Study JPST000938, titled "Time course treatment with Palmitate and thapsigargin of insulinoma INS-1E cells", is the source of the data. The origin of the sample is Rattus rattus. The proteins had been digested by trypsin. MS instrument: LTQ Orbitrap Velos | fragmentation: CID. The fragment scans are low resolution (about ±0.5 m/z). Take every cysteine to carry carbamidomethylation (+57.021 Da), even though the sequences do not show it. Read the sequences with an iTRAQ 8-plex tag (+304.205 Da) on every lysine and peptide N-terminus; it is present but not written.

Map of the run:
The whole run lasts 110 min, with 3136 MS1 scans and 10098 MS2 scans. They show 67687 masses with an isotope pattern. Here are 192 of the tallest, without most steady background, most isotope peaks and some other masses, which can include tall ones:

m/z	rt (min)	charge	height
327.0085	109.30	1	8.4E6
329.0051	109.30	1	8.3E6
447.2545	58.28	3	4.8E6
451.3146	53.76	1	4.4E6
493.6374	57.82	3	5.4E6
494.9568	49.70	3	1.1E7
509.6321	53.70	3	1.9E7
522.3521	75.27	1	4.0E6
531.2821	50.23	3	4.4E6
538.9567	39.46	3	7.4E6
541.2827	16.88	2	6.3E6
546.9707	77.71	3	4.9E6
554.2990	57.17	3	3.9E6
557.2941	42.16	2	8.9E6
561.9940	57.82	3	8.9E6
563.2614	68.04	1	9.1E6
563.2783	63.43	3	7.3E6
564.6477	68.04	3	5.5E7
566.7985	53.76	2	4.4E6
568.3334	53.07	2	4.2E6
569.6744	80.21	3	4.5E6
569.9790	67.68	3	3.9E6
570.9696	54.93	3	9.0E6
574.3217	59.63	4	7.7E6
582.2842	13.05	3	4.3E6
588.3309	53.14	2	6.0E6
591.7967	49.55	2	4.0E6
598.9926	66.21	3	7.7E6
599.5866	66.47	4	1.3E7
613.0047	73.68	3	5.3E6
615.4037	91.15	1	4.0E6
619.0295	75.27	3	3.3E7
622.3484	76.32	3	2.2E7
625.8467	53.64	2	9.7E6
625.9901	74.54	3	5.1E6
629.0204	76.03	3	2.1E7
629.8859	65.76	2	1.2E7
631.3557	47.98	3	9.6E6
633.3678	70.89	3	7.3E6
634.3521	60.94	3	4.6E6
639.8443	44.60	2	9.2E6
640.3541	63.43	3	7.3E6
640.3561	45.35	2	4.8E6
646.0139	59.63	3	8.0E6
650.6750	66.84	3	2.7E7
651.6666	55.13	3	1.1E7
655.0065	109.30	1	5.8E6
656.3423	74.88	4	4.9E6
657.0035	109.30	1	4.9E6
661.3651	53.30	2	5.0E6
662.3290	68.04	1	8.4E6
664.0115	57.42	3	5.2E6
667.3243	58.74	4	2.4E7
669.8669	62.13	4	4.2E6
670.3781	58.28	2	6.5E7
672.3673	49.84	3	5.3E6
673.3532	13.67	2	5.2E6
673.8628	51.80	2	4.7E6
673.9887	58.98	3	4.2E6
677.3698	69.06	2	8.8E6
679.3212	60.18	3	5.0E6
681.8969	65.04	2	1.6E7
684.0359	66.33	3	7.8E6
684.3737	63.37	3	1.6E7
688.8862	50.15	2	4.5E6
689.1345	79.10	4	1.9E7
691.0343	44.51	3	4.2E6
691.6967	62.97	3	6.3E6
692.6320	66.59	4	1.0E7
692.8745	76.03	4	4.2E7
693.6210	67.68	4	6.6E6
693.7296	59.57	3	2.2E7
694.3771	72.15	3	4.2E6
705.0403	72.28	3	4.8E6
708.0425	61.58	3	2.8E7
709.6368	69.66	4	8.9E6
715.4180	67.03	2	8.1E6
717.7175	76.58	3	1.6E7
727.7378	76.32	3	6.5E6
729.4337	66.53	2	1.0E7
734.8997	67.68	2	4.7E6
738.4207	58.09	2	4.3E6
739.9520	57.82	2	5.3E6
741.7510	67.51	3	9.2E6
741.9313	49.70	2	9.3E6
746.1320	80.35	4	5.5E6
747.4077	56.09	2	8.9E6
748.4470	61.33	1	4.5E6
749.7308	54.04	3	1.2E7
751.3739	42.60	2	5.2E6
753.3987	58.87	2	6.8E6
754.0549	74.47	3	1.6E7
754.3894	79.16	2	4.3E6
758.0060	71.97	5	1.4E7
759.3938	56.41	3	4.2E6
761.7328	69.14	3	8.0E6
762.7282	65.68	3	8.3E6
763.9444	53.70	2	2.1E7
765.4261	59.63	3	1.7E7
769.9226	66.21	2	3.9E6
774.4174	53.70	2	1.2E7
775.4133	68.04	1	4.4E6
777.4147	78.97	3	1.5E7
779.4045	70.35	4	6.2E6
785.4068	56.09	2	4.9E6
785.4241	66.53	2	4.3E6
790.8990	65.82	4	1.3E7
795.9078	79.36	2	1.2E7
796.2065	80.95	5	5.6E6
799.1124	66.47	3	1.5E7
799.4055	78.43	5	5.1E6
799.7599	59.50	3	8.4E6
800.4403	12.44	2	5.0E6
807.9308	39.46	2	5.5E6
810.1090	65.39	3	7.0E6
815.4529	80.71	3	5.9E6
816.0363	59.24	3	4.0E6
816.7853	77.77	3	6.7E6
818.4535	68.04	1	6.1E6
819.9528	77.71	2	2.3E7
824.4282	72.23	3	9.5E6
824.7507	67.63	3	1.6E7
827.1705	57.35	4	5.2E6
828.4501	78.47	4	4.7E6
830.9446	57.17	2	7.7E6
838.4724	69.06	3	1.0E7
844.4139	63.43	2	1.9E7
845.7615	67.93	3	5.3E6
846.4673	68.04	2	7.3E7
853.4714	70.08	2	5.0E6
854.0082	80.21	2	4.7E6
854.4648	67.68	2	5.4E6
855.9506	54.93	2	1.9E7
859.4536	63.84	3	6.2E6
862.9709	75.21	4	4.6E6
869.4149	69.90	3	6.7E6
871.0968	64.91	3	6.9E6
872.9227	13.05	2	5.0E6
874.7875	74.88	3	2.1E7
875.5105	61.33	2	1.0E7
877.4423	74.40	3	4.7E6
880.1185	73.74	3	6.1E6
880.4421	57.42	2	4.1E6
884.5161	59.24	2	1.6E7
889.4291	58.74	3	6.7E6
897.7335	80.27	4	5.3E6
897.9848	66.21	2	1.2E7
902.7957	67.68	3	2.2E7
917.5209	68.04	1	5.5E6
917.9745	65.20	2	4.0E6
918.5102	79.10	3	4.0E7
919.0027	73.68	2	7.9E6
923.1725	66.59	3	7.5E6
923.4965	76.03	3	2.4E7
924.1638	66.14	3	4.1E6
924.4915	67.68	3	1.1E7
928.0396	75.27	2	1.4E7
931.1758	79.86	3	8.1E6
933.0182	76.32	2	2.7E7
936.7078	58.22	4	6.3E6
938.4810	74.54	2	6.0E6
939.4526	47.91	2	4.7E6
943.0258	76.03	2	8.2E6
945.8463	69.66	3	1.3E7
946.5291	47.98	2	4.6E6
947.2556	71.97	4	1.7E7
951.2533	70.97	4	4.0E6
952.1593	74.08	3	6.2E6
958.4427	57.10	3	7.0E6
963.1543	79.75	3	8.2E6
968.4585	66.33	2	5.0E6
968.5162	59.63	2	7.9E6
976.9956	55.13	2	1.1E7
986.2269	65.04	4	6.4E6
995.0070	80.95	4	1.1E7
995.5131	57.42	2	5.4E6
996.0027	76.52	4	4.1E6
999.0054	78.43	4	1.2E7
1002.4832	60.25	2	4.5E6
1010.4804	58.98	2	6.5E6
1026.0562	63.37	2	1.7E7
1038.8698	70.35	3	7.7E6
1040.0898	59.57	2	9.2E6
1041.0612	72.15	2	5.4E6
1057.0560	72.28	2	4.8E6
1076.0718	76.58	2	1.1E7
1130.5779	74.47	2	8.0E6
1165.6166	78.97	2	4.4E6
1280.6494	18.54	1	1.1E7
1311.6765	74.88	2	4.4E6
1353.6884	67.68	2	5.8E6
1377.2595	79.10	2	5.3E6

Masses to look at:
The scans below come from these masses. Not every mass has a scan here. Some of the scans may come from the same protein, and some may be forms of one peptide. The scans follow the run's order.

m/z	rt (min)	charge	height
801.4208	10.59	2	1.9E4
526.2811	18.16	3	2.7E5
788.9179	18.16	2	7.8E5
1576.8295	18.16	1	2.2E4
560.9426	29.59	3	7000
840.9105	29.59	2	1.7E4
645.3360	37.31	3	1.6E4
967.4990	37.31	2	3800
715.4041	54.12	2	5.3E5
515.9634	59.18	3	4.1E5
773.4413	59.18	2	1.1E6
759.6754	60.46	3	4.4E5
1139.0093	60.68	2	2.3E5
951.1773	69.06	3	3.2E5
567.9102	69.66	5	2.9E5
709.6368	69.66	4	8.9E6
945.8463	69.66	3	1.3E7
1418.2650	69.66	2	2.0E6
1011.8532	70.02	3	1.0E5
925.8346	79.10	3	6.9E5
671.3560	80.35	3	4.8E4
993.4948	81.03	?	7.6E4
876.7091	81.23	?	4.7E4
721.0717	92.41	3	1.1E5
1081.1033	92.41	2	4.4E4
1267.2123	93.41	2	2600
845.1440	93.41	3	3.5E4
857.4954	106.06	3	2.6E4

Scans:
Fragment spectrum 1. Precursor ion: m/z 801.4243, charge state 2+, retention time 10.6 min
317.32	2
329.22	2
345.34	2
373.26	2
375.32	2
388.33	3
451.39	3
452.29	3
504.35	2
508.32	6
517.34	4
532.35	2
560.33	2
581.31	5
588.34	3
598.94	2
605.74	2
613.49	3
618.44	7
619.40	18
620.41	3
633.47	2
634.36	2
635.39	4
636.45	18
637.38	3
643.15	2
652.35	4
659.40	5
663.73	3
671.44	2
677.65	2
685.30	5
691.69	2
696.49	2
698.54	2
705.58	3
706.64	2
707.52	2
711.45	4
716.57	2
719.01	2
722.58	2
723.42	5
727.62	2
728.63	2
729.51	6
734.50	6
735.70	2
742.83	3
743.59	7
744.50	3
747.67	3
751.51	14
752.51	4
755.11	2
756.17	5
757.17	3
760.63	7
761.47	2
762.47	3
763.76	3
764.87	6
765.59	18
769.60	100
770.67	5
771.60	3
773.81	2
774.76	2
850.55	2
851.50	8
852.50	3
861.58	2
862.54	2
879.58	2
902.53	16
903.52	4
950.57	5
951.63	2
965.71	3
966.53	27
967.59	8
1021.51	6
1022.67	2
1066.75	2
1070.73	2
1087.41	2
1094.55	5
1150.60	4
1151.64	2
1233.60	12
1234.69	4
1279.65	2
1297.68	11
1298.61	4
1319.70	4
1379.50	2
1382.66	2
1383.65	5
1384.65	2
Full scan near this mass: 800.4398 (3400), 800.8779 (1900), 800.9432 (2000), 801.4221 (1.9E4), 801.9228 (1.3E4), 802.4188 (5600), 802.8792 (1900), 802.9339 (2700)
Ion assignments: 451.39 -> y1 +K, 508.32 -> y2 +G, 636.45 -> y3 +Q, 751.51 -> y4 +N[Deamidated], 879.58 -> y5 +Q, 950.57 -> y6 +A, 1021.51 -> y7 +A, 1150.60 -> y8 +E, 581.31 -> b2 +M[Oxidation]E, 652.35 -> b3 +A, 723.42 -> b4 +A, 851.50 -> b5 +Q, 966.53 -> b6 +N[Deamidated], 1094.55 -> b7 +Q, 618.44 -> y3-18, 619.40 -> y3-17, 734.50 -> y4-17, 862.54 -> y5-17, 620.41 -> y3-17 isotope, 637.38 -> y3 isotope, 735.70 -> y4-17 isotope, 752.51 -> y4 isotope, 852.50 -> b5 isotope, 951.63 -> y6 isotope, 967.59 -> b6 isotope, 1022.67 -> y7 isotope
Shortlist:
  M[Oxidation]EAAQN[Deamidated]QGK [almost certain]
Source protein: Ribosome-binding protein 1 (Rrbp1, F1M853, Rattus norvegicus)

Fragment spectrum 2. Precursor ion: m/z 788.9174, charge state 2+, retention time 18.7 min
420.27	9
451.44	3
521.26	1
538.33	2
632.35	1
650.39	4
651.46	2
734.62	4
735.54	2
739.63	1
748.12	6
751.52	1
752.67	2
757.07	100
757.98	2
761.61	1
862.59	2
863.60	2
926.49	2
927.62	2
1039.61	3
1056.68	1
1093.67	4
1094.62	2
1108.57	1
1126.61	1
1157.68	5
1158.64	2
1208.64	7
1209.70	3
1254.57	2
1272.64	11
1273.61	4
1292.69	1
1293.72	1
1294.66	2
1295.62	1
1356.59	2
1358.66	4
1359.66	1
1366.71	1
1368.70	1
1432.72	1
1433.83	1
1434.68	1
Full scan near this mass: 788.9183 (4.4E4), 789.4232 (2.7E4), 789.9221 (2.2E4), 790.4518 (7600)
Ion assignments: 451.44 -> y1 +K, 538.33 -> y2 +S, 1157.68 -> y7, 420.27 -> b1 +D, 650.39 -> b3 +TE, 926.49 -> b5 +EM[Oxidation], 1126.61 -> b7 +LS, 1158.64 -> y7 isotope
Shortlist:
  DTEEM[Oxidation]LSK [highly likely]
Source protein: Charged multivesicular body protein 4B (Chmp4b, A0A8I5ZP83, Rattus norvegicus)

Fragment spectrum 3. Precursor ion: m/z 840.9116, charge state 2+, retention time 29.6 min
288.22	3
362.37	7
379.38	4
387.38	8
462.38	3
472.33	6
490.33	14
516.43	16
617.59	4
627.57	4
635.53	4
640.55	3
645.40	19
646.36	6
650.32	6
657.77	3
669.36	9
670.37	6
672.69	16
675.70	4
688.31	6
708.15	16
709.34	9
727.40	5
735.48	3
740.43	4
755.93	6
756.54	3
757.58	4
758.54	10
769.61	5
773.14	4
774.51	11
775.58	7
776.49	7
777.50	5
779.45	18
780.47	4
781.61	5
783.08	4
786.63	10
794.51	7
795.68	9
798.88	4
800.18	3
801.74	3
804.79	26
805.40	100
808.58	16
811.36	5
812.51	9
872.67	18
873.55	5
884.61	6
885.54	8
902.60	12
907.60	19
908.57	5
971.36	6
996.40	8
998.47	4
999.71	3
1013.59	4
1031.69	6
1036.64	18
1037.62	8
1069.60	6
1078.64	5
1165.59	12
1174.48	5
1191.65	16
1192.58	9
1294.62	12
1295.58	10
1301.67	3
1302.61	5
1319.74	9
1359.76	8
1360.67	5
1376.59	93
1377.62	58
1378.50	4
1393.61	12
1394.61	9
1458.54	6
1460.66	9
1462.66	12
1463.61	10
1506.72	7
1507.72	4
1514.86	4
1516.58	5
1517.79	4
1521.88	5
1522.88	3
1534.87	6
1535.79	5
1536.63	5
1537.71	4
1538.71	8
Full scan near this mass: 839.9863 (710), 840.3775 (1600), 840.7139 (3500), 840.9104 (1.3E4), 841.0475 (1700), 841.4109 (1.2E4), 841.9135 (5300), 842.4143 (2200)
Ion assignments: 288.22 -> y2 +LR, 387.38 -> y3 +V, 516.43 -> y4 +E, 645.40 -> y5 +E, 774.51 -> y6 +E, 902.60 -> y7 +Q, 1031.69 -> y8 +E, 1191.65 -> y9 +C, 1319.74 -> y10 +Q, 362.37 -> b1 +G, 490.33 -> b2 +Q, 650.32 -> b3 +C, 779.45 -> b4 +E, 907.60 -> b5 +Q, 1036.64 -> b6 +E, 1165.59 -> b7 +E, 1294.62 -> b8 +E, 1393.61 -> b9 +V, 1506.72 -> b10 +L, 756.54 -> y6-18, 884.61 -> y7-18, 885.54 -> y7-17, 1013.59 -> y8-18, 1301.67 -> y10-18, 1302.61 -> y10-17, 472.33 -> b2-18, 1376.59 -> b9-17, 462.38 -> a2, 646.36 -> y5 isotope, 775.58 -> y6 isotope, 780.47 -> b4 isotope, 908.57 -> b5 isotope, 1037.62 -> b6 isotope, 1192.58 -> y9 isotope, 1295.58 -> b8 isotope, 1377.62 -> b9-17 isotope, 1394.61 -> b9 isotope, 1507.72 -> b10 isotope
Shortlist:
  GQCEQEEEVLR [almost certain]
Source protein: Lysine-specific demethylase 3A (Kdm3a, Q63679, Rattus norvegicus)

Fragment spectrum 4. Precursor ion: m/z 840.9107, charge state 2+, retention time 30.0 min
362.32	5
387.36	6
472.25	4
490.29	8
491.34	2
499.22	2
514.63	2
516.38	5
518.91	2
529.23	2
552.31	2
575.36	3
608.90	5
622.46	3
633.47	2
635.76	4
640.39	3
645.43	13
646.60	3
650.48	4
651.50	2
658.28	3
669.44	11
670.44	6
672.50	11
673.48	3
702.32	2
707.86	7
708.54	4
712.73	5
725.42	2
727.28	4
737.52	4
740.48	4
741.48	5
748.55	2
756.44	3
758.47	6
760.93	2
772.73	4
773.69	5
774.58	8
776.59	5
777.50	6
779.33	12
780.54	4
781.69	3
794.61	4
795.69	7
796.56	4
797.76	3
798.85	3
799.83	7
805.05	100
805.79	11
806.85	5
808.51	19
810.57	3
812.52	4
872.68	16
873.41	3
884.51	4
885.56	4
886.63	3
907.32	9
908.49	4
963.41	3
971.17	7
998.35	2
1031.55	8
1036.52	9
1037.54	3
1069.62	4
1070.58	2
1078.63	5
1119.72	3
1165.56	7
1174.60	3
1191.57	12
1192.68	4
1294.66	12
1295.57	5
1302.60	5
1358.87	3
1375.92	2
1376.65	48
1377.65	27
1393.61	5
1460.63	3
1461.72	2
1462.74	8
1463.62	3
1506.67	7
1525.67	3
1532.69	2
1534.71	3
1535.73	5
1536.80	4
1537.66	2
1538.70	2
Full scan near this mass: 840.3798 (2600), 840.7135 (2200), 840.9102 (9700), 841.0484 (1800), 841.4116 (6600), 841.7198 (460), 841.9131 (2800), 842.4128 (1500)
The same precursor as scan 3 and at about the same time. Recurring here: scan 3's b8, b9, b10, y3, y4, y5, y8 and y9.
Ion assignments: 387.36 -> y3 +VLR, 516.38 -> y4 +E, 645.43 -> y5 +E, 1031.55 -> y8 +EQE, 1191.57 -> y9 +C, 362.32 -> b1 +G, 490.29 -> b2 +Q, 650.48 -> b3 +C, 779.33 -> b4 +E, 907.32 -> b5 +Q, 1036.52 -> b6 +E, 1165.56 -> b7 +E, 1294.66 -> b8 +E, 1393.61 -> b9 +V, 1506.67 -> b10 +L, 756.44 -> y6-18, 884.51 -> y7-18, 1174.60 -> y9-17, 1302.60 -> y10-17, 472.25 -> b2-18, 1376.65 -> b9-17, 622.46 -> a3, 491.34 -> b2 isotope, 646.60 -> y5 isotope, 651.50 -> b3 isotope, 908.49 -> b5 isotope, 1037.54 -> b6 isotope, 1192.68 -> y9 isotope, 1295.57 -> b8 isotope, 1377.65 -> b9-17 isotope
Shortlist:
  GQCEQEEEVLR [almost certain]
Source protein: Lysine-specific demethylase 3A (Kdm3a, Q63679, Rattus norvegicus)

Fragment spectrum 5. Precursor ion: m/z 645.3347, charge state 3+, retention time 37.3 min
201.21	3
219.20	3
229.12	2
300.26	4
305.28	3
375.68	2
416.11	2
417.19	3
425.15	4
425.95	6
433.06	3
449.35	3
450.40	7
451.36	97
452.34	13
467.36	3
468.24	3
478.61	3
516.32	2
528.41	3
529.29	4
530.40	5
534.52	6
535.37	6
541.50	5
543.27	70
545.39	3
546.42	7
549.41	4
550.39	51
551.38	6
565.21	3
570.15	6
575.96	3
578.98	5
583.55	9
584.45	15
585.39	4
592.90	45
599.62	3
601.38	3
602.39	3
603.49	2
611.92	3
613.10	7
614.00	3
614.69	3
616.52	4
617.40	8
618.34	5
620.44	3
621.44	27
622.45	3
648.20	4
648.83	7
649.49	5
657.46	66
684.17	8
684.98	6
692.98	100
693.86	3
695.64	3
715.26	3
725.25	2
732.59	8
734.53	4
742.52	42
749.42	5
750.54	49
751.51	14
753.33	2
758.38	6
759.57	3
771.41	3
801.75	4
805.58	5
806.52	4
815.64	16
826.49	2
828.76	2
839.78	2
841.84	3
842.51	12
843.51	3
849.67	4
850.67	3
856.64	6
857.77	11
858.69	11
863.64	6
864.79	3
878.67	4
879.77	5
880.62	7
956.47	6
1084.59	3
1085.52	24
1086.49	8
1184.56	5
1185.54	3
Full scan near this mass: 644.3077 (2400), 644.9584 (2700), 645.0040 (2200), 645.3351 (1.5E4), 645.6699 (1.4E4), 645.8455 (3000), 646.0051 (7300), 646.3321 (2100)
Ion assignments: 451.36 -> y1 +K, 550.39 -> y2 +V, 621.44 -> y3 +A, 750.54 -> y4 +E, 849.67 -> y5 +V, 468.24 -> b1 +M[Dioxidation], 771.41 -> b4 +DST, 842.51 -> b5 +A, 956.47 -> b6 +N, 1085.52 -> b7 +E, 543.27 -> b7^2, 1184.56 -> b8 +V, 592.90 -> b8^2, 657.46 -> b9^2 +E, 692.98 -> b10^2 +A, 742.52 -> b11^2 +V, 753.33 -> b4-18, 684.17 -> b10-18^2, 452.34 -> y1 isotope, 551.38 -> y2 isotope, 622.45 -> y3 isotope, 751.51 -> y4 isotope, 843.51 -> b5 isotope, 1086.49 -> b7 isotope, 1185.54 -> b8 isotope
Shortlist:
  M[Dioxidation]DSTANEVEAVK [highly likely]
Source protein: Protein disulfide-isomerase (P4hb, P04785, Rattus norvegicus)

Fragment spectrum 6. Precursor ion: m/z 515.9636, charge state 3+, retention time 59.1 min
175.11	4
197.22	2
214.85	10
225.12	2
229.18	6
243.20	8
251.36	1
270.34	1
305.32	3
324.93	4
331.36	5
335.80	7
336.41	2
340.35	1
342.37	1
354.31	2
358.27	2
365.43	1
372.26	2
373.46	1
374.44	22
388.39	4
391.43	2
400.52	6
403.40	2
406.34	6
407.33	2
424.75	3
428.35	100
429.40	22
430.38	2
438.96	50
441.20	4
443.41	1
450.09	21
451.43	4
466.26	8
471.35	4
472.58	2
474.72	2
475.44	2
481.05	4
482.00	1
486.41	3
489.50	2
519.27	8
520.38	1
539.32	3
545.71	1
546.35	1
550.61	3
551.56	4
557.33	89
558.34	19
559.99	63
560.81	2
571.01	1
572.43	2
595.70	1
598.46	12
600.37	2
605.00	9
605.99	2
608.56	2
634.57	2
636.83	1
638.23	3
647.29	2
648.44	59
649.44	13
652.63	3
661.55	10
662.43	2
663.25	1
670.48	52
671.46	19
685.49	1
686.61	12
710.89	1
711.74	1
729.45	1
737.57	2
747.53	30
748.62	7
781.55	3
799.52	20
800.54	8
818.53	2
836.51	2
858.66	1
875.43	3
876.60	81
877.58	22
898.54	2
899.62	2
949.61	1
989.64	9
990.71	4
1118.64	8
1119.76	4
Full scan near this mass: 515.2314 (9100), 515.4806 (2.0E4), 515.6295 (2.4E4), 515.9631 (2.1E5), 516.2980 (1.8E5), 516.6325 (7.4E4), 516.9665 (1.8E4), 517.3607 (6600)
Ion assignments: 175.11 -> y1 +R, 331.36 -> y3 +GV, 428.35 -> y4 +P, 214.85 -> y4^2, 557.33 -> y5 +E, 670.48 -> y6 +I, 335.80 -> y6^2, 799.52 -> y7 +E, 400.52 -> y7^2, 898.54 -> y8 +V, 450.09 -> y8^2, 406.34 -> b1 +T, 648.44 -> b3 +LE, 747.53 -> b4 +V, 374.44 -> b4^2, 876.60 -> b5 +E, 438.96 -> b5^2, 989.64 -> b6 +I, 1118.64 -> b7 +E, 559.99 -> b7^2, 608.56 -> b8^2 +P, 686.61 -> b10^2 +GV, 539.32 -> y5-18, 486.41 -> b6-18^2, 407.33 -> b1 isotope, 429.40 -> y4 isotope, 558.34 -> y5 isotope, 649.44 -> b3 isotope, 671.46 -> y6 isotope, 748.62 -> b4 isotope, 800.54 -> y7 isotope, 877.58 -> b5 isotope, 990.71 -> b6 isotope, 1119.76 -> b7 isotope
Shortlist:
  TLEVEIEPGVR [almost certain]
Source protein: DnaJ homolog subfamily B member 11 (Dnajb11, Q6TUG0, Rattus norvegicus)

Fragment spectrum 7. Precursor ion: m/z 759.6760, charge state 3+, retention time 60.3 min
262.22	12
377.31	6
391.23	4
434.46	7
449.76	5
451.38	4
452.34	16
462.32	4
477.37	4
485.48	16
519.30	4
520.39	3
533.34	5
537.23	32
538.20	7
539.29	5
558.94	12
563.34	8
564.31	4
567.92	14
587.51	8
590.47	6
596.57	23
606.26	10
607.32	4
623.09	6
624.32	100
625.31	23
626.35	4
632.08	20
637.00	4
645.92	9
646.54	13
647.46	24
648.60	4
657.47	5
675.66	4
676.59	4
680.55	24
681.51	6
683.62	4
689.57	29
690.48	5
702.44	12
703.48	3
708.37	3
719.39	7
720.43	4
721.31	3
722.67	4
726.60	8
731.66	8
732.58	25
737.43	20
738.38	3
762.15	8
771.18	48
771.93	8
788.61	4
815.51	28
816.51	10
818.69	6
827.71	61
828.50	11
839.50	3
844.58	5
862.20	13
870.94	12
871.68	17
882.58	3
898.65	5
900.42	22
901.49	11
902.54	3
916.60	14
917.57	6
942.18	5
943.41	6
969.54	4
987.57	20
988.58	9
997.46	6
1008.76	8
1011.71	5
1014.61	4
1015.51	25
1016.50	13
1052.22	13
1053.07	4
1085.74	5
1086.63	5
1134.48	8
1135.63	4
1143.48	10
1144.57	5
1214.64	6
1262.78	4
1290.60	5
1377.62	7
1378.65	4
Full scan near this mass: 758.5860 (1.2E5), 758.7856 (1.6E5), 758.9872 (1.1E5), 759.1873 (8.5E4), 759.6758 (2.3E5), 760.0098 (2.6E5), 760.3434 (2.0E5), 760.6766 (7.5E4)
Ion assignments: 262.22 -> y2 +SR, 377.31 -> y3 +D, 537.23 -> y4 +C, 624.32 -> y5 +S, 737.43 -> y6 +L, 900.42 -> y7 +Y, 1015.51 -> y8 +D, 1143.48 -> y10 +GA, 1290.60 -> y11 +M[Oxidation], 645.92 -> y11^2, 788.61 -> y14^2 +LTA, 452.34 -> b1 +M[Oxidation], 702.44 -> b3 +SY, 815.51 -> b4 +L, 916.60 -> b5 +T, 987.57 -> b6 +A, 1134.48 -> b7 +M[Oxidation], 567.92 -> b7^2, 596.57 -> b8^2 +G, 1262.78 -> b9 +A, 632.08 -> b9^2, 1377.62 -> b10 +D, 689.57 -> b10^2, 771.18 -> b11^2 +Y, 827.71 -> b12^2 +L, 870.94 -> b13^2 +S, 1008.76 -> b15^2 +CD, 1052.22 -> b16^2 +S, 519.30 -> y4-18, 606.26 -> y5-18, 719.39 -> y6-18, 997.46 -> y8-18, 563.34 -> y10-18^2, 969.54 -> b6-18, 587.51 -> b8-18^2, 680.55 -> b10-18^2, 862.20 -> b13-18^2, 538.20 -> y4 isotope, 625.31 -> y5 isotope, 703.48 -> b3 isotope, 738.38 -> y6 isotope, 816.51 -> b4 isotope, 901.49 -> y7 isotope, 917.57 -> b5 isotope, 988.58 -> b6 isotope, 1016.50 -> y8 isotope, 1135.63 -> b7 isotope, 1144.57 -> y10 isotope, 1378.65 -> b10 isotope
Shortlist:
  M[Oxidation]SYLTAM[Oxidation]GADYLSCDSR [almost certain]
Source protein: Tight junction protein 2 (Tjp2, A0ABK0LFN1, Rattus norvegicus)

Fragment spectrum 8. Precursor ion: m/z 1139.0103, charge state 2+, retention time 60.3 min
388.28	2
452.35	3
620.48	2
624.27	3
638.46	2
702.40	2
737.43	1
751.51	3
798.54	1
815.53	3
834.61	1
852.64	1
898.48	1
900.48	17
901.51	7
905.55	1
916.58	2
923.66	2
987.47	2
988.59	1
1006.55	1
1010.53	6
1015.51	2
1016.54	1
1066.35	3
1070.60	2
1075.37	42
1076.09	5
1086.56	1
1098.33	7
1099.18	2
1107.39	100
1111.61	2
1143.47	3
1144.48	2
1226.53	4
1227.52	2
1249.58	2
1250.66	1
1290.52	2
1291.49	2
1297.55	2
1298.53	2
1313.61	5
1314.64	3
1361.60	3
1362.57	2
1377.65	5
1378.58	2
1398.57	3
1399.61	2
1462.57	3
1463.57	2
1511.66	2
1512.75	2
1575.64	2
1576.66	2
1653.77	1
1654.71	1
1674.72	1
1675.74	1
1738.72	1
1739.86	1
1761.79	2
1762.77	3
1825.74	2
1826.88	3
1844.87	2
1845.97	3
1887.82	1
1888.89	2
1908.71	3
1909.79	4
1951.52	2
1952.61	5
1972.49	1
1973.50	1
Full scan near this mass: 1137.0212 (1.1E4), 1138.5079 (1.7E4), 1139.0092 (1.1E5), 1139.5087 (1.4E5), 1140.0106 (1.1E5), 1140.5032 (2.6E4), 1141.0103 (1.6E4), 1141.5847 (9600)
Same neutral mass as scan 7, at another charge and at about the same time. Shared peaks include scan 7's b1, b4, b10, y5, y7, y8, y10 and y11.
Ion assignments: 624.27 -> y5, 900.48 -> y7 +YL, 1015.51 -> y8 +D, 1143.47 -> y10 +GA, 1290.52 -> y11 +M[Oxidation], 1361.60 -> y12 +A, 1462.57 -> y13 +T, 1575.64 -> y14 +L, 452.35 -> b1 +M[Oxidation], 815.53 -> b4 +SYL, 1377.65 -> b10, 901.51 -> y7 isotope, 1016.54 -> y8 isotope, 1144.48 -> y10 isotope, 1291.49 -> y11 isotope, 1362.57 -> y12 isotope, 1378.58 -> b10 isotope, 1463.57 -> y13 isotope, 1576.66 -> y14 isotope
Shortlist:
  M[Oxidation]SYLTAM[Oxidation]GADYLSCDSR [highly likely]
Source protein: Tight junction protein 2 (Tjp2, A0ABK0LFN1, Rattus norvegicus)

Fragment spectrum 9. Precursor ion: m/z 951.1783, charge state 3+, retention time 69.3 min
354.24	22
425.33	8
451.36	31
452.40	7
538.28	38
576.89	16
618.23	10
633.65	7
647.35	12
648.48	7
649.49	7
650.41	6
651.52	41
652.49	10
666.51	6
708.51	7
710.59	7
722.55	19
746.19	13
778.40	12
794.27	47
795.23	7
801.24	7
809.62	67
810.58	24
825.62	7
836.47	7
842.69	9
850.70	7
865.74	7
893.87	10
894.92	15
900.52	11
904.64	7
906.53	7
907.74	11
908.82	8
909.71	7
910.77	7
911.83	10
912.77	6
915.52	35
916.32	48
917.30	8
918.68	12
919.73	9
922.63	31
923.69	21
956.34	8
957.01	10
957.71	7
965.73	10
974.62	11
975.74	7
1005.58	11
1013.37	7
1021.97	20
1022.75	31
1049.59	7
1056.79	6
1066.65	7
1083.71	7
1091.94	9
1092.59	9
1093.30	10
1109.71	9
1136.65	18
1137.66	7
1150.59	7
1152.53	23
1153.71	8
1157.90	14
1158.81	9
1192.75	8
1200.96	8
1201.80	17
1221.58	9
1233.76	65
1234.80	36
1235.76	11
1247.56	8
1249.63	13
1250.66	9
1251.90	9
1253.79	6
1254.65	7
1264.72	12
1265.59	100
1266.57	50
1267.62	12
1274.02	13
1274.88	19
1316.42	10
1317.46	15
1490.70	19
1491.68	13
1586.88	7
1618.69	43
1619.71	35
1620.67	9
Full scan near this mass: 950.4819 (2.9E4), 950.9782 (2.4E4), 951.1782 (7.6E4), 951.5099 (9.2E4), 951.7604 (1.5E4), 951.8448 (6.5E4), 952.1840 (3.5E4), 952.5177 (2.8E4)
Ion assignments: 451.36 -> y1 +K, 538.28 -> y2 +S, 651.52 -> y3 +I, 722.55 -> y4 +A, 809.62 -> y5 +S, 922.63 -> y6 +I, 1136.65 -> y8 +TL, 1233.76 -> y9 +P, 1586.88 -> y13, 794.27 -> y13^2, 850.70 -> y14^2 +L, 1005.58 -> b6, 1152.53 -> b7 +M[Oxidation], 576.89 -> b7^2, 1265.59 -> b8 +L, 710.59 -> b10^2 +PG, 1490.70 -> b11 +A, 1618.69 -> b12 +Q, 965.73 -> b15^2 +PTL, 1021.97 -> b16^2 +I, 1157.90 -> b19^2 +SAI, 904.64 -> y6-18, 1247.56 -> b8-18, 906.53 -> a5, 452.40 -> y1 isotope, 652.49 -> y3 isotope, 810.58 -> y5 isotope, 923.69 -> y6 isotope, 1137.66 -> y8 isotope, 1153.71 -> b7 isotope, 1234.80 -> y9 isotope, 1266.57 -> b8 isotope, 1491.68 -> b11 isotope, 1619.71 -> b12 isotope
Shortlist:
  EEEP[Oxidation]EAM[Oxidation]LPGAQPTLISAISK [about even]
Source protein: Fatty acid synthase (Fasn, P12785, Rattus norvegicus), if the peptide is right

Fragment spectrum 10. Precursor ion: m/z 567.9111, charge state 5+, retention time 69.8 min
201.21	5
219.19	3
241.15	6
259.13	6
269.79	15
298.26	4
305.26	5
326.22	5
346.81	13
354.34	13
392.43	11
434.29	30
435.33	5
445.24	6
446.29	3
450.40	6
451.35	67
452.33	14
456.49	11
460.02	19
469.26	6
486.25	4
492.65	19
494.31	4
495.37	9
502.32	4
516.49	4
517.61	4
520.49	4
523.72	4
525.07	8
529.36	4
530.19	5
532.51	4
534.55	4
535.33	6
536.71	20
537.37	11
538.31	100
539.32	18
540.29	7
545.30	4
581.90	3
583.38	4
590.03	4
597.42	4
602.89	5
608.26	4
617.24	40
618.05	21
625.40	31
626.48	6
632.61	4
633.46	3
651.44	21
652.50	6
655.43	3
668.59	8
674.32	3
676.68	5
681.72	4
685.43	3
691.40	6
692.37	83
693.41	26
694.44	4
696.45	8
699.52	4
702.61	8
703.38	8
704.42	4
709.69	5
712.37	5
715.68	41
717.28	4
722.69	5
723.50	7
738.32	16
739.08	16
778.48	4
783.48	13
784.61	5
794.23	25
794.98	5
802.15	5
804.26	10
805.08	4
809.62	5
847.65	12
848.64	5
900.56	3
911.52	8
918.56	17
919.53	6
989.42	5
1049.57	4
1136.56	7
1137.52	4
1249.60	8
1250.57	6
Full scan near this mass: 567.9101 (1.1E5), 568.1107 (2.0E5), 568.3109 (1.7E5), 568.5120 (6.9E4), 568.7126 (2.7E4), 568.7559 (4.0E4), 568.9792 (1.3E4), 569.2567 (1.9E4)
Ion assignments: 451.35 -> y1 +K, 538.31 -> y2 +S, 269.79 -> y2^2, 651.44 -> y3 +I, 809.62 -> y5 +SA, 617.24 -> y9^2, 794.23 -> y13^2, 434.29 -> b1 +E, 692.37 -> b3 +EE, 346.81 -> b3^2, 918.56 -> b5 +PE, 989.42 -> b6 +A, 495.37 -> b6^2, 1136.56 -> b7 +M[Oxidation], 1249.60 -> b8 +L, 625.40 -> b8^2, 738.32 -> b11^2 +PGA, 545.30 -> b2-18, 674.32 -> b3-18, 535.33 -> a2, 435.33 -> b1 isotope, 452.33 -> y1 isotope, 539.32 -> y2 isotope, 652.50 -> y3 isotope, 693.41 -> b3 isotope, 919.53 -> b5 isotope, 1137.52 -> b7 isotope, 1250.57 -> b8 isotope
Shortlist:
  EEEPEAM[Oxidation]LPGAQPTLISAISK [almost certain]
Source protein: Fatty acid synthase (Fasn, P12785, Rattus norvegicus)

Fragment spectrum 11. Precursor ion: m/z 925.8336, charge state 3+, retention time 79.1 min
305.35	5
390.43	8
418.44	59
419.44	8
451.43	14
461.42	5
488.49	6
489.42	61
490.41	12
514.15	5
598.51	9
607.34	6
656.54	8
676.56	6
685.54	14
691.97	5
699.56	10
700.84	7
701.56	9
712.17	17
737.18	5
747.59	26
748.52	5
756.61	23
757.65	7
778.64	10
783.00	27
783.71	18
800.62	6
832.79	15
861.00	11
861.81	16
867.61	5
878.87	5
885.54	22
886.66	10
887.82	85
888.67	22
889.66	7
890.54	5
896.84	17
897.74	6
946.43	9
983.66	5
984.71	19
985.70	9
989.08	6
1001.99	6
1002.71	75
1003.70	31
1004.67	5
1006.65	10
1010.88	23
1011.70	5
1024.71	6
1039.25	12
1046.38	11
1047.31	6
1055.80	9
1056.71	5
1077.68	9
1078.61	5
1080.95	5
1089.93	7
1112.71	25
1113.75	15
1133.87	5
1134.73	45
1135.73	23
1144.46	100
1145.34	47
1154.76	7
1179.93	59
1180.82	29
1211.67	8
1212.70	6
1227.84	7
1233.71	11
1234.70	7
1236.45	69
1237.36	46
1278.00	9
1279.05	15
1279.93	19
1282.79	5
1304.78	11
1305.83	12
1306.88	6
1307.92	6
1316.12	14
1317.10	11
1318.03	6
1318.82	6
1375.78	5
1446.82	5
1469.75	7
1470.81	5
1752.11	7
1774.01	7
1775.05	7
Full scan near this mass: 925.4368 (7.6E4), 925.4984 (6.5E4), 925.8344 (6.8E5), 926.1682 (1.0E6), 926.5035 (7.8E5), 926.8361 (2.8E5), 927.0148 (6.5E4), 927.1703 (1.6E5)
Ion assignments: no assignments
Shortlist: not identified

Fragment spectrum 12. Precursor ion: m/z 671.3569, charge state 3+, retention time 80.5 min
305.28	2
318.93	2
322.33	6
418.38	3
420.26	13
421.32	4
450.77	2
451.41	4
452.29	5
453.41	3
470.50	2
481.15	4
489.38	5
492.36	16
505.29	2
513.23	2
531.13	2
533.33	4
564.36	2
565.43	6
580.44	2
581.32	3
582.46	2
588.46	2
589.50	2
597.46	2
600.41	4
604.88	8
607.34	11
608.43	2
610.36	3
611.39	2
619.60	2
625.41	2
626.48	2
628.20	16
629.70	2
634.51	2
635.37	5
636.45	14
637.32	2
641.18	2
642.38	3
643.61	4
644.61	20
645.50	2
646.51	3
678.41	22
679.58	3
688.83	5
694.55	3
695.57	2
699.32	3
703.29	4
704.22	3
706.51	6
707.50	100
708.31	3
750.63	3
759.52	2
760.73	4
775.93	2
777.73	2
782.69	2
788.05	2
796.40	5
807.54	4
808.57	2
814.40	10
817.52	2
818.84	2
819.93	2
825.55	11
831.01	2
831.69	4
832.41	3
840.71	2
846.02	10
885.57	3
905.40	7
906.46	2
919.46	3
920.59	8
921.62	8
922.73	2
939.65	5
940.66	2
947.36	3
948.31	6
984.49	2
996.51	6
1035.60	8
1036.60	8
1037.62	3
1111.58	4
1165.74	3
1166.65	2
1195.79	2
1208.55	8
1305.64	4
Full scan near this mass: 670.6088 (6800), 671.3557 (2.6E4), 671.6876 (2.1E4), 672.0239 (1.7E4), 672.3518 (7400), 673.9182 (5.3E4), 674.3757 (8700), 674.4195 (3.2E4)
Ion assignments: 322.33 -> y2 +FR, 492.36 -> y4 +AV, 607.34 -> y5 +D, 678.41 -> y6 +A, 825.55 -> y7 +F, 939.65 -> y8 +N, 996.51 -> y9 +G, 1111.58 -> y10 +N[Deamidated], 1208.55 -> y11 +P, 604.88 -> y11^2, 1305.64 -> y12 +P, 452.29 -> b1 +F, 565.43 -> b2 +L, 636.45 -> b3 +A, 707.50 -> b4 +A, 846.02 -> b14^2, 644.61 -> y12-18^2, 637.32 -> b3 isotope, 679.58 -> y6 isotope, 708.31 -> b4 isotope, 940.66 -> y8 isotope
Shortlist:
  FLAAPPN[Deamidated]GNFADAVFR [highly likely]
Source protein: DnaJ heat shock protein family (Hsp40) member C13 (Dnajc13, A0A8I6AFJ7, Rattus norvegicus)

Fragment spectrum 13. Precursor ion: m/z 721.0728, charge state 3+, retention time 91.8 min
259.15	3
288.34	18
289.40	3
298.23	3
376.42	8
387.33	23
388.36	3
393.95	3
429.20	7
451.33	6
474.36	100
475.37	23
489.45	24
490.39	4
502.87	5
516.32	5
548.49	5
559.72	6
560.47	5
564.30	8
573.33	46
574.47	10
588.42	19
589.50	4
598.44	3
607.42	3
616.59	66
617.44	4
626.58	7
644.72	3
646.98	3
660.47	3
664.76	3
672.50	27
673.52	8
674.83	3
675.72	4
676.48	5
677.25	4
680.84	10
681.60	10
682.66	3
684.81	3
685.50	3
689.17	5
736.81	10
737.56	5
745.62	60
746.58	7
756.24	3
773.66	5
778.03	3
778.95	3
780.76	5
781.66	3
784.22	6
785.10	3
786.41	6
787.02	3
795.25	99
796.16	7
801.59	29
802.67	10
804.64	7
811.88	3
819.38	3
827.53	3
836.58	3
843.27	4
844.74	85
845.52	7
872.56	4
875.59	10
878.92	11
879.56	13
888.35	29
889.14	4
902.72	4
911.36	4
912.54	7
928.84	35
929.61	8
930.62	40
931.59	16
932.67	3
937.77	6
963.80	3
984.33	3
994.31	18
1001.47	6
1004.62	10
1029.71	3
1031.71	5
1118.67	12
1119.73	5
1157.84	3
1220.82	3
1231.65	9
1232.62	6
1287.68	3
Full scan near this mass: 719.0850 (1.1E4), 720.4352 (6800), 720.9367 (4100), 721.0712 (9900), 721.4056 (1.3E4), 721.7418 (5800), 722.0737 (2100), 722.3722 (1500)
Ion assignments: 288.34 -> y2 +LR, 387.33 -> y3 +V, 474.36 -> y4 +S, 573.33 -> y5 +V, 672.50 -> y6 +V, 801.59 -> y7 +E, 930.62 -> y8 +E, 1157.84 -> y10 +NL, 376.42 -> b1 +A, 489.45 -> b2 +I, 588.42 -> b3 +V, 804.64 -> b5 +ES, 875.59 -> b6 +A, 1004.62 -> b7 +E, 1118.67 -> b8 +N, 1231.65 -> b9 +L, 616.59 -> b9^2, 680.84 -> b10^2 +E, 745.62 -> b11^2 +E, 795.25 -> b12^2 +V, 844.74 -> b13^2 +V, 888.35 -> b14^2 +S, 994.31 -> b16^2 +VL, 928.84 -> b15-18^2, 388.36 -> y3 isotope, 475.37 -> y4 isotope, 490.39 -> b2 isotope, 574.47 -> y5 isotope, 589.50 -> b3 isotope, 673.52 -> y6 isotope, 802.67 -> y7 isotope, 931.59 -> y8 isotope, 1119.73 -> b8 isotope, 1232.62 -> b9 isotope
Shortlist:
  AIVESAENLEEVVSVLR [almost certain]
Source protein: UPF0415 protein C7orf25 homolog (Q5M888, Rattus norvegicus)

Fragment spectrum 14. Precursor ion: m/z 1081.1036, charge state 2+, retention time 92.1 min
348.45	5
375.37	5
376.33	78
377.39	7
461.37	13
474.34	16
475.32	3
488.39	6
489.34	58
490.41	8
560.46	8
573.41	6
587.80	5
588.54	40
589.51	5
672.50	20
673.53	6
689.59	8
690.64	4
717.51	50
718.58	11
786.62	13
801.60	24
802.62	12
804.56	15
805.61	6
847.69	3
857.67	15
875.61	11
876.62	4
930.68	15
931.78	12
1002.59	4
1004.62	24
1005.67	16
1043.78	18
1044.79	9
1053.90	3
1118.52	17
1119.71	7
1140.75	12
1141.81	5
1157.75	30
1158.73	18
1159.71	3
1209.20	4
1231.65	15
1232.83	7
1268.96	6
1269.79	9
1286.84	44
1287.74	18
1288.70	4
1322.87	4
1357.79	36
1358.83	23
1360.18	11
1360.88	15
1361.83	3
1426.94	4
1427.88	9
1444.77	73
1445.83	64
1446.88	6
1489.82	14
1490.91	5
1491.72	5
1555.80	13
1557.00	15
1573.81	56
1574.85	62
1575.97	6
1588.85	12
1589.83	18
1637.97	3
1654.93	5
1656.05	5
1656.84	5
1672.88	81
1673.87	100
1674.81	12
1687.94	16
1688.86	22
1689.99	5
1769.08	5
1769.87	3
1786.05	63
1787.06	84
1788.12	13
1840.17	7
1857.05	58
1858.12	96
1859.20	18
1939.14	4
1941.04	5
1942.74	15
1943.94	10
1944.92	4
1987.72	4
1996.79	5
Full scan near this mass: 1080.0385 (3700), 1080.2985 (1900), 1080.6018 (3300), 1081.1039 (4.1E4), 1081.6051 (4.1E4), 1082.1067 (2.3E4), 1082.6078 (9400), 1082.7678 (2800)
Same neutral mass as scan 13, in a different charge state and at about the same time. Recurring here: scan 13's b8, b9, y4, y5, y6, y7, y8 and y10.
Ion assignments: 474.34 -> y4, 573.41 -> y5 +V, 672.50 -> y6 +V, 801.60 -> y7 +E, 930.68 -> y8 +E, 1043.78 -> y9 +L, 1157.75 -> y10 +N, 1286.84 -> y11 +E, 1357.79 -> y12 +A, 1444.77 -> y13 +S, 1573.81 -> y14 +E, 1672.88 -> y15 +V, 1786.05 -> y16 +I, 376.33 -> b1 +A, 489.34 -> b2 +I, 588.54 -> b3 +V, 717.51 -> b4 +E, 804.56 -> b5 +S, 875.61 -> b6 +A, 1004.62 -> b7 +E, 1118.52 -> b8 +N, 1231.65 -> b9 +L, 1360.88 -> b10 +E, 1489.82 -> b11 +E, 1588.85 -> b12 +V, 1687.94 -> b13 +V, 1140.75 -> y10-17, 1269.79 -> y11-17, 1426.94 -> y13-18, 1427.88 -> y13-17, 1555.80 -> y14-18, 1654.93 -> y15-18, 1769.08 -> y16-17, 786.62 -> b5-18, 857.67 -> b6-18, 1857.05 -> b15-17, 348.45 -> a1, 461.37 -> a2, 560.46 -> a3, 689.59 -> a4, 847.69 -> a6, 377.39 -> b1 isotope, 475.32 -> y4 isotope, 490.41 -> b2 isotope, 589.51 -> b3 isotope, 673.53 -> y6 isotope, 718.58 -> b4 isotope, 802.62 -> y7 isotope, 805.61 -> b5 isotope, 876.62 -> b6 isotope, 1005.67 -> b7 isotope, 1044.79 -> y9 isotope, 1119.71 -> b8 isotope, 1141.81 -> y10-17 isotope, 1158.73 -> y10 isotope, 1232.83 -> b9 isotope, 1287.74 -> y11 isotope, 1358.83 -> y12 isotope, 1361.83 -> b10 isotope, 1445.83 -> y13 isotope, 1490.91 -> b11 isotope, 1574.85 -> y14 isotope, 1673.87 -> y15 isotope, 1787.06 -> y16 isotope
Shortlist:
  AIVESAENLEEVVSVLR [almost certain]
Source protein: UPF0415 protein C7orf25 homolog (Q5M888, Rattus norvegicus)

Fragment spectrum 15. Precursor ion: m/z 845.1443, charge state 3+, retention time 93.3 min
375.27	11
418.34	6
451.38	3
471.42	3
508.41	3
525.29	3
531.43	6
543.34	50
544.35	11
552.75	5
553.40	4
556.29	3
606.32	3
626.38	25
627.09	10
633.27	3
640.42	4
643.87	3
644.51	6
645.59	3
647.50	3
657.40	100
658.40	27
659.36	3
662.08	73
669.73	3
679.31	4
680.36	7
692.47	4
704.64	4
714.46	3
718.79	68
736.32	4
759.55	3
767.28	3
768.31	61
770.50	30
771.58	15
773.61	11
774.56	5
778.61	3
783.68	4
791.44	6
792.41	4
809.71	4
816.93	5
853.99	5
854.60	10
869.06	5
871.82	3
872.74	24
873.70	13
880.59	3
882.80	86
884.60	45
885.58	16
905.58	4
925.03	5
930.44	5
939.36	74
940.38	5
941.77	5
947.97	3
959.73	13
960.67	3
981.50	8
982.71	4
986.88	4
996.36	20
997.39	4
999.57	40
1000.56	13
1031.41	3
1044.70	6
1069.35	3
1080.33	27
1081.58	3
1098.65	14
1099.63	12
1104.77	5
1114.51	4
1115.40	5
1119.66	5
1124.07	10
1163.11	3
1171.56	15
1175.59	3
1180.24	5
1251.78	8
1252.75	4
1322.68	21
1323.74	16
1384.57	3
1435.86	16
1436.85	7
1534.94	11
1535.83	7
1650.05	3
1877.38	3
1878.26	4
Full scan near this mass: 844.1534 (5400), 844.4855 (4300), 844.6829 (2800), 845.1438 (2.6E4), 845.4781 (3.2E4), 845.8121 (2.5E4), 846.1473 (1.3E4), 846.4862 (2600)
Ion assignments: 375.27 -> y3 +SLR, 543.34 -> y5 +PA, 657.40 -> y6 +N, 770.50 -> y7 +I, 884.60 -> y9 +GG, 999.57 -> y10 +D, 1098.65 -> y11 +V, 606.32 -> y12^2 +I, 418.34 -> b1 +L, 531.43 -> b2 +L, 644.51 -> b3 +L, 773.61 -> b4 +E, 959.73 -> b6 +VS, 1251.78 -> b8 +YE, 1322.68 -> b9 +A, 662.08 -> b9^2, 1435.86 -> b10 +I, 718.79 -> b10^2, 1534.94 -> b11 +V, 768.31 -> b11^2, 1650.05 -> b12 +D, 853.99 -> b13^2 +G, 882.80 -> b14^2 +G, 939.36 -> b15^2 +I, 996.36 -> b16^2 +N, 1044.70 -> b17^2 +P, 1080.33 -> b18^2 +A, 1124.07 -> b19^2 +S, 1180.24 -> b20^2 +L, 640.42 -> y6-17, 1081.58 -> y11-17, 1104.77 -> b7-18, 626.38 -> b8^2 or b3-18, 872.74 -> b5 or y17-17^2, 544.35 -> y5 isotope, 645.59 -> b3 isotope, 658.40 -> y6 isotope, 771.58 -> y7 isotope, 774.56 -> b4 isotope, 885.58 -> y9 isotope, 960.67 -> b6 isotope, 1000.56 -> y10 isotope, 1099.63 -> y11 isotope, 1252.75 -> b8 isotope, 1323.74 -> b9 isotope, 1436.85 -> b10 isotope, 1535.83 -> b11 isotope
Shortlist:
  LLLEVSYEAIVDGGINPASLR [almost certain]
Source protein: Fatty acid synthase (Fasn, P12785, Rattus norvegicus)

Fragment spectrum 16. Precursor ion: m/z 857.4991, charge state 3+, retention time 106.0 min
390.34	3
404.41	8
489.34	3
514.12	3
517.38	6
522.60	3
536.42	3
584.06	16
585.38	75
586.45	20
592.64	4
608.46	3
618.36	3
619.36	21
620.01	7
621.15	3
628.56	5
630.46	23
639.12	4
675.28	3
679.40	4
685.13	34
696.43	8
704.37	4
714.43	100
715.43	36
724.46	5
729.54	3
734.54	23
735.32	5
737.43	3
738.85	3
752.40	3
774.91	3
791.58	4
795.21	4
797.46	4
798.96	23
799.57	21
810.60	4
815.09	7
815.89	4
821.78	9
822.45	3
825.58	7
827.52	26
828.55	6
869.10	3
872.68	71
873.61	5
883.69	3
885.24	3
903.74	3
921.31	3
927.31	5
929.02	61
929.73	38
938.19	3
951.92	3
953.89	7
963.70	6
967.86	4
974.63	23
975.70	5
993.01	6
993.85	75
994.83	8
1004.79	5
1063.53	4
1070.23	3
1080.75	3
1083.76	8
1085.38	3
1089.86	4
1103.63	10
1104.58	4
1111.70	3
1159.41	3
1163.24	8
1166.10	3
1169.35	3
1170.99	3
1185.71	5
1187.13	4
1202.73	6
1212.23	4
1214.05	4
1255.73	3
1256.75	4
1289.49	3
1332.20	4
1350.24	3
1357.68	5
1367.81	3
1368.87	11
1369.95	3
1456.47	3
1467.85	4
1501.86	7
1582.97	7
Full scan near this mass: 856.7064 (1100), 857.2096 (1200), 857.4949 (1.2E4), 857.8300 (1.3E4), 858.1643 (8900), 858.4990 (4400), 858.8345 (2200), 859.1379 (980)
Ion assignments: 585.38 -> y5, 714.43 -> y6 +E, 827.52 -> y7 +L, 974.63 -> y8 +F, 1103.63 -> y9 +E, 1202.73 -> y10 +V, 404.41 -> b1 +V, 517.38 -> b2 +L, 630.46 -> b3 +L, 1083.76 -> b8, 1255.73 -> b10 +TA, 1368.87 -> b11 +I, 685.13 -> b11^2, 734.54 -> b12^2 +V, 798.96 -> b13^2 +E, 872.68 -> b14^2 +F, 929.02 -> b15^2 +L, 993.85 -> b16^2 +E, 1163.24 -> b19^2 +PLE, 696.43 -> y6-18, 619.36 -> b10-18^2, 586.45 -> y5 isotope, 715.43 -> y6 isotope, 828.55 -> y7 isotope, 975.70 -> y8 isotope, 1104.58 -> y9 isotope, 1369.95 -> b11 isotope
Shortlist:
  VLLPEGGITAIVEFLEPLEAR [almost certain]
Source protein: RNA binding motif protein 19 (Rbm19, A0ABK0LLW4, Rattus norvegicus)

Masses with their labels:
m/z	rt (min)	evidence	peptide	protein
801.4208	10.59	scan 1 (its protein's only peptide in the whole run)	M[Oxidation]EAAQN[Deamidated]QGK	Rrbp1 (rests on one peptide)
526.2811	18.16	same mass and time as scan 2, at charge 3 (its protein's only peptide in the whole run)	DTEEM[Oxidation]LSK	Chmp4b (rests on one peptide)
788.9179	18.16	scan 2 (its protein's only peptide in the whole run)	DTEEM[Oxidation]LSK	Chmp4b (rests on one peptide)
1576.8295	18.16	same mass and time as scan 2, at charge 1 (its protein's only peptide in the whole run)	DTEEM[Oxidation]LSK	Chmp4b (rests on one peptide)
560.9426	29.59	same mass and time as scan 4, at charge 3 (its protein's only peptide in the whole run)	GQCEQEEEVLR	Kdm3a (rests on one peptide)
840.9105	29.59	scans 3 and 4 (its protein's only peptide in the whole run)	GQCEQEEEVLR	Kdm3a (rests on one peptide)
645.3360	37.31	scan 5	M[Dioxidation]DSTANEVEAVK	P4hb
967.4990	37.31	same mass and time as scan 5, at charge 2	M[Dioxidation]DSTANEVEAVK	P4hb
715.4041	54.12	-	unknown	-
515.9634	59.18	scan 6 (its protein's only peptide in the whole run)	TLEVEIEPGVR	Dnajb11 (rests on one peptide)
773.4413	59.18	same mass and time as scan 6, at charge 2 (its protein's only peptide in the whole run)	TLEVEIEPGVR	Dnajb11 (rests on one peptide)
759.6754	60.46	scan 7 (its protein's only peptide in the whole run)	M[Oxidation]SYLTAM[Oxidation]GADYLSCDSR	Tjp2 (rests on one peptide)
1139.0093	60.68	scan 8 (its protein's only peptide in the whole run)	M[Oxidation]SYLTAM[Oxidation]GADYLSCDSR	Tjp2 (rests on one peptide)
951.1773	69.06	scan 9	EEEP[Oxidation]EAM[Oxidation]LPGAQPTLISAISK (uncertain)	Fasn, if the peptide is right
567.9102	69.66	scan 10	EEEPEAM[Oxidation]LPGAQPTLISAISK	Fasn
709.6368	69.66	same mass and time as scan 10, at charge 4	EEEPEAM[Oxidation]LPGAQPTLISAISK	Fasn
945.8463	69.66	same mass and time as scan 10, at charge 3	EEEPEAM[Oxidation]LPGAQPTLISAISK	Fasn
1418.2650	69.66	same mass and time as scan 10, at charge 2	EEEPEAM[Oxidation]LPGAQPTLISAISK	Fasn
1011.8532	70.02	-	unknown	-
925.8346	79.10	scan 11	unknown	-
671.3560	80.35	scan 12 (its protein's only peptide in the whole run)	FLAAPPN[Deamidated]GNFADAVFR	Dnajc13 (rests on one peptide)
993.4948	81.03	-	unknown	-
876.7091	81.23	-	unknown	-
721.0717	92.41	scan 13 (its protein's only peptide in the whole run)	AIVESAENLEEVVSVLR	UPF0415 protein C7orf25 homolog (Q5M888) (rests on one peptide)
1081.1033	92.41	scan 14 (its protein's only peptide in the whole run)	AIVESAENLEEVVSVLR	UPF0415 protein C7orf25 homolog (Q5M888) (rests on one peptide)
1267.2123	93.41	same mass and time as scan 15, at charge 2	LLLEVSYEAIVDGGINPASLR	Fasn
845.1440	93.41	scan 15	LLLEVSYEAIVDGGINPASLR	Fasn
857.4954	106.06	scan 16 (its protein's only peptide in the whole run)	VLLPEGGITAIVEFLEPLEAR	Rbm19 (rests on one peptide)

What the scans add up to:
- Scans 10 and 15: 2 peptides of Fatty acid synthase (Fasn, P12785, Rattus norvegicus). These scans cover residues 81-101 and 1852-1872 of its 2505 residues. Scan 9 may belong here too.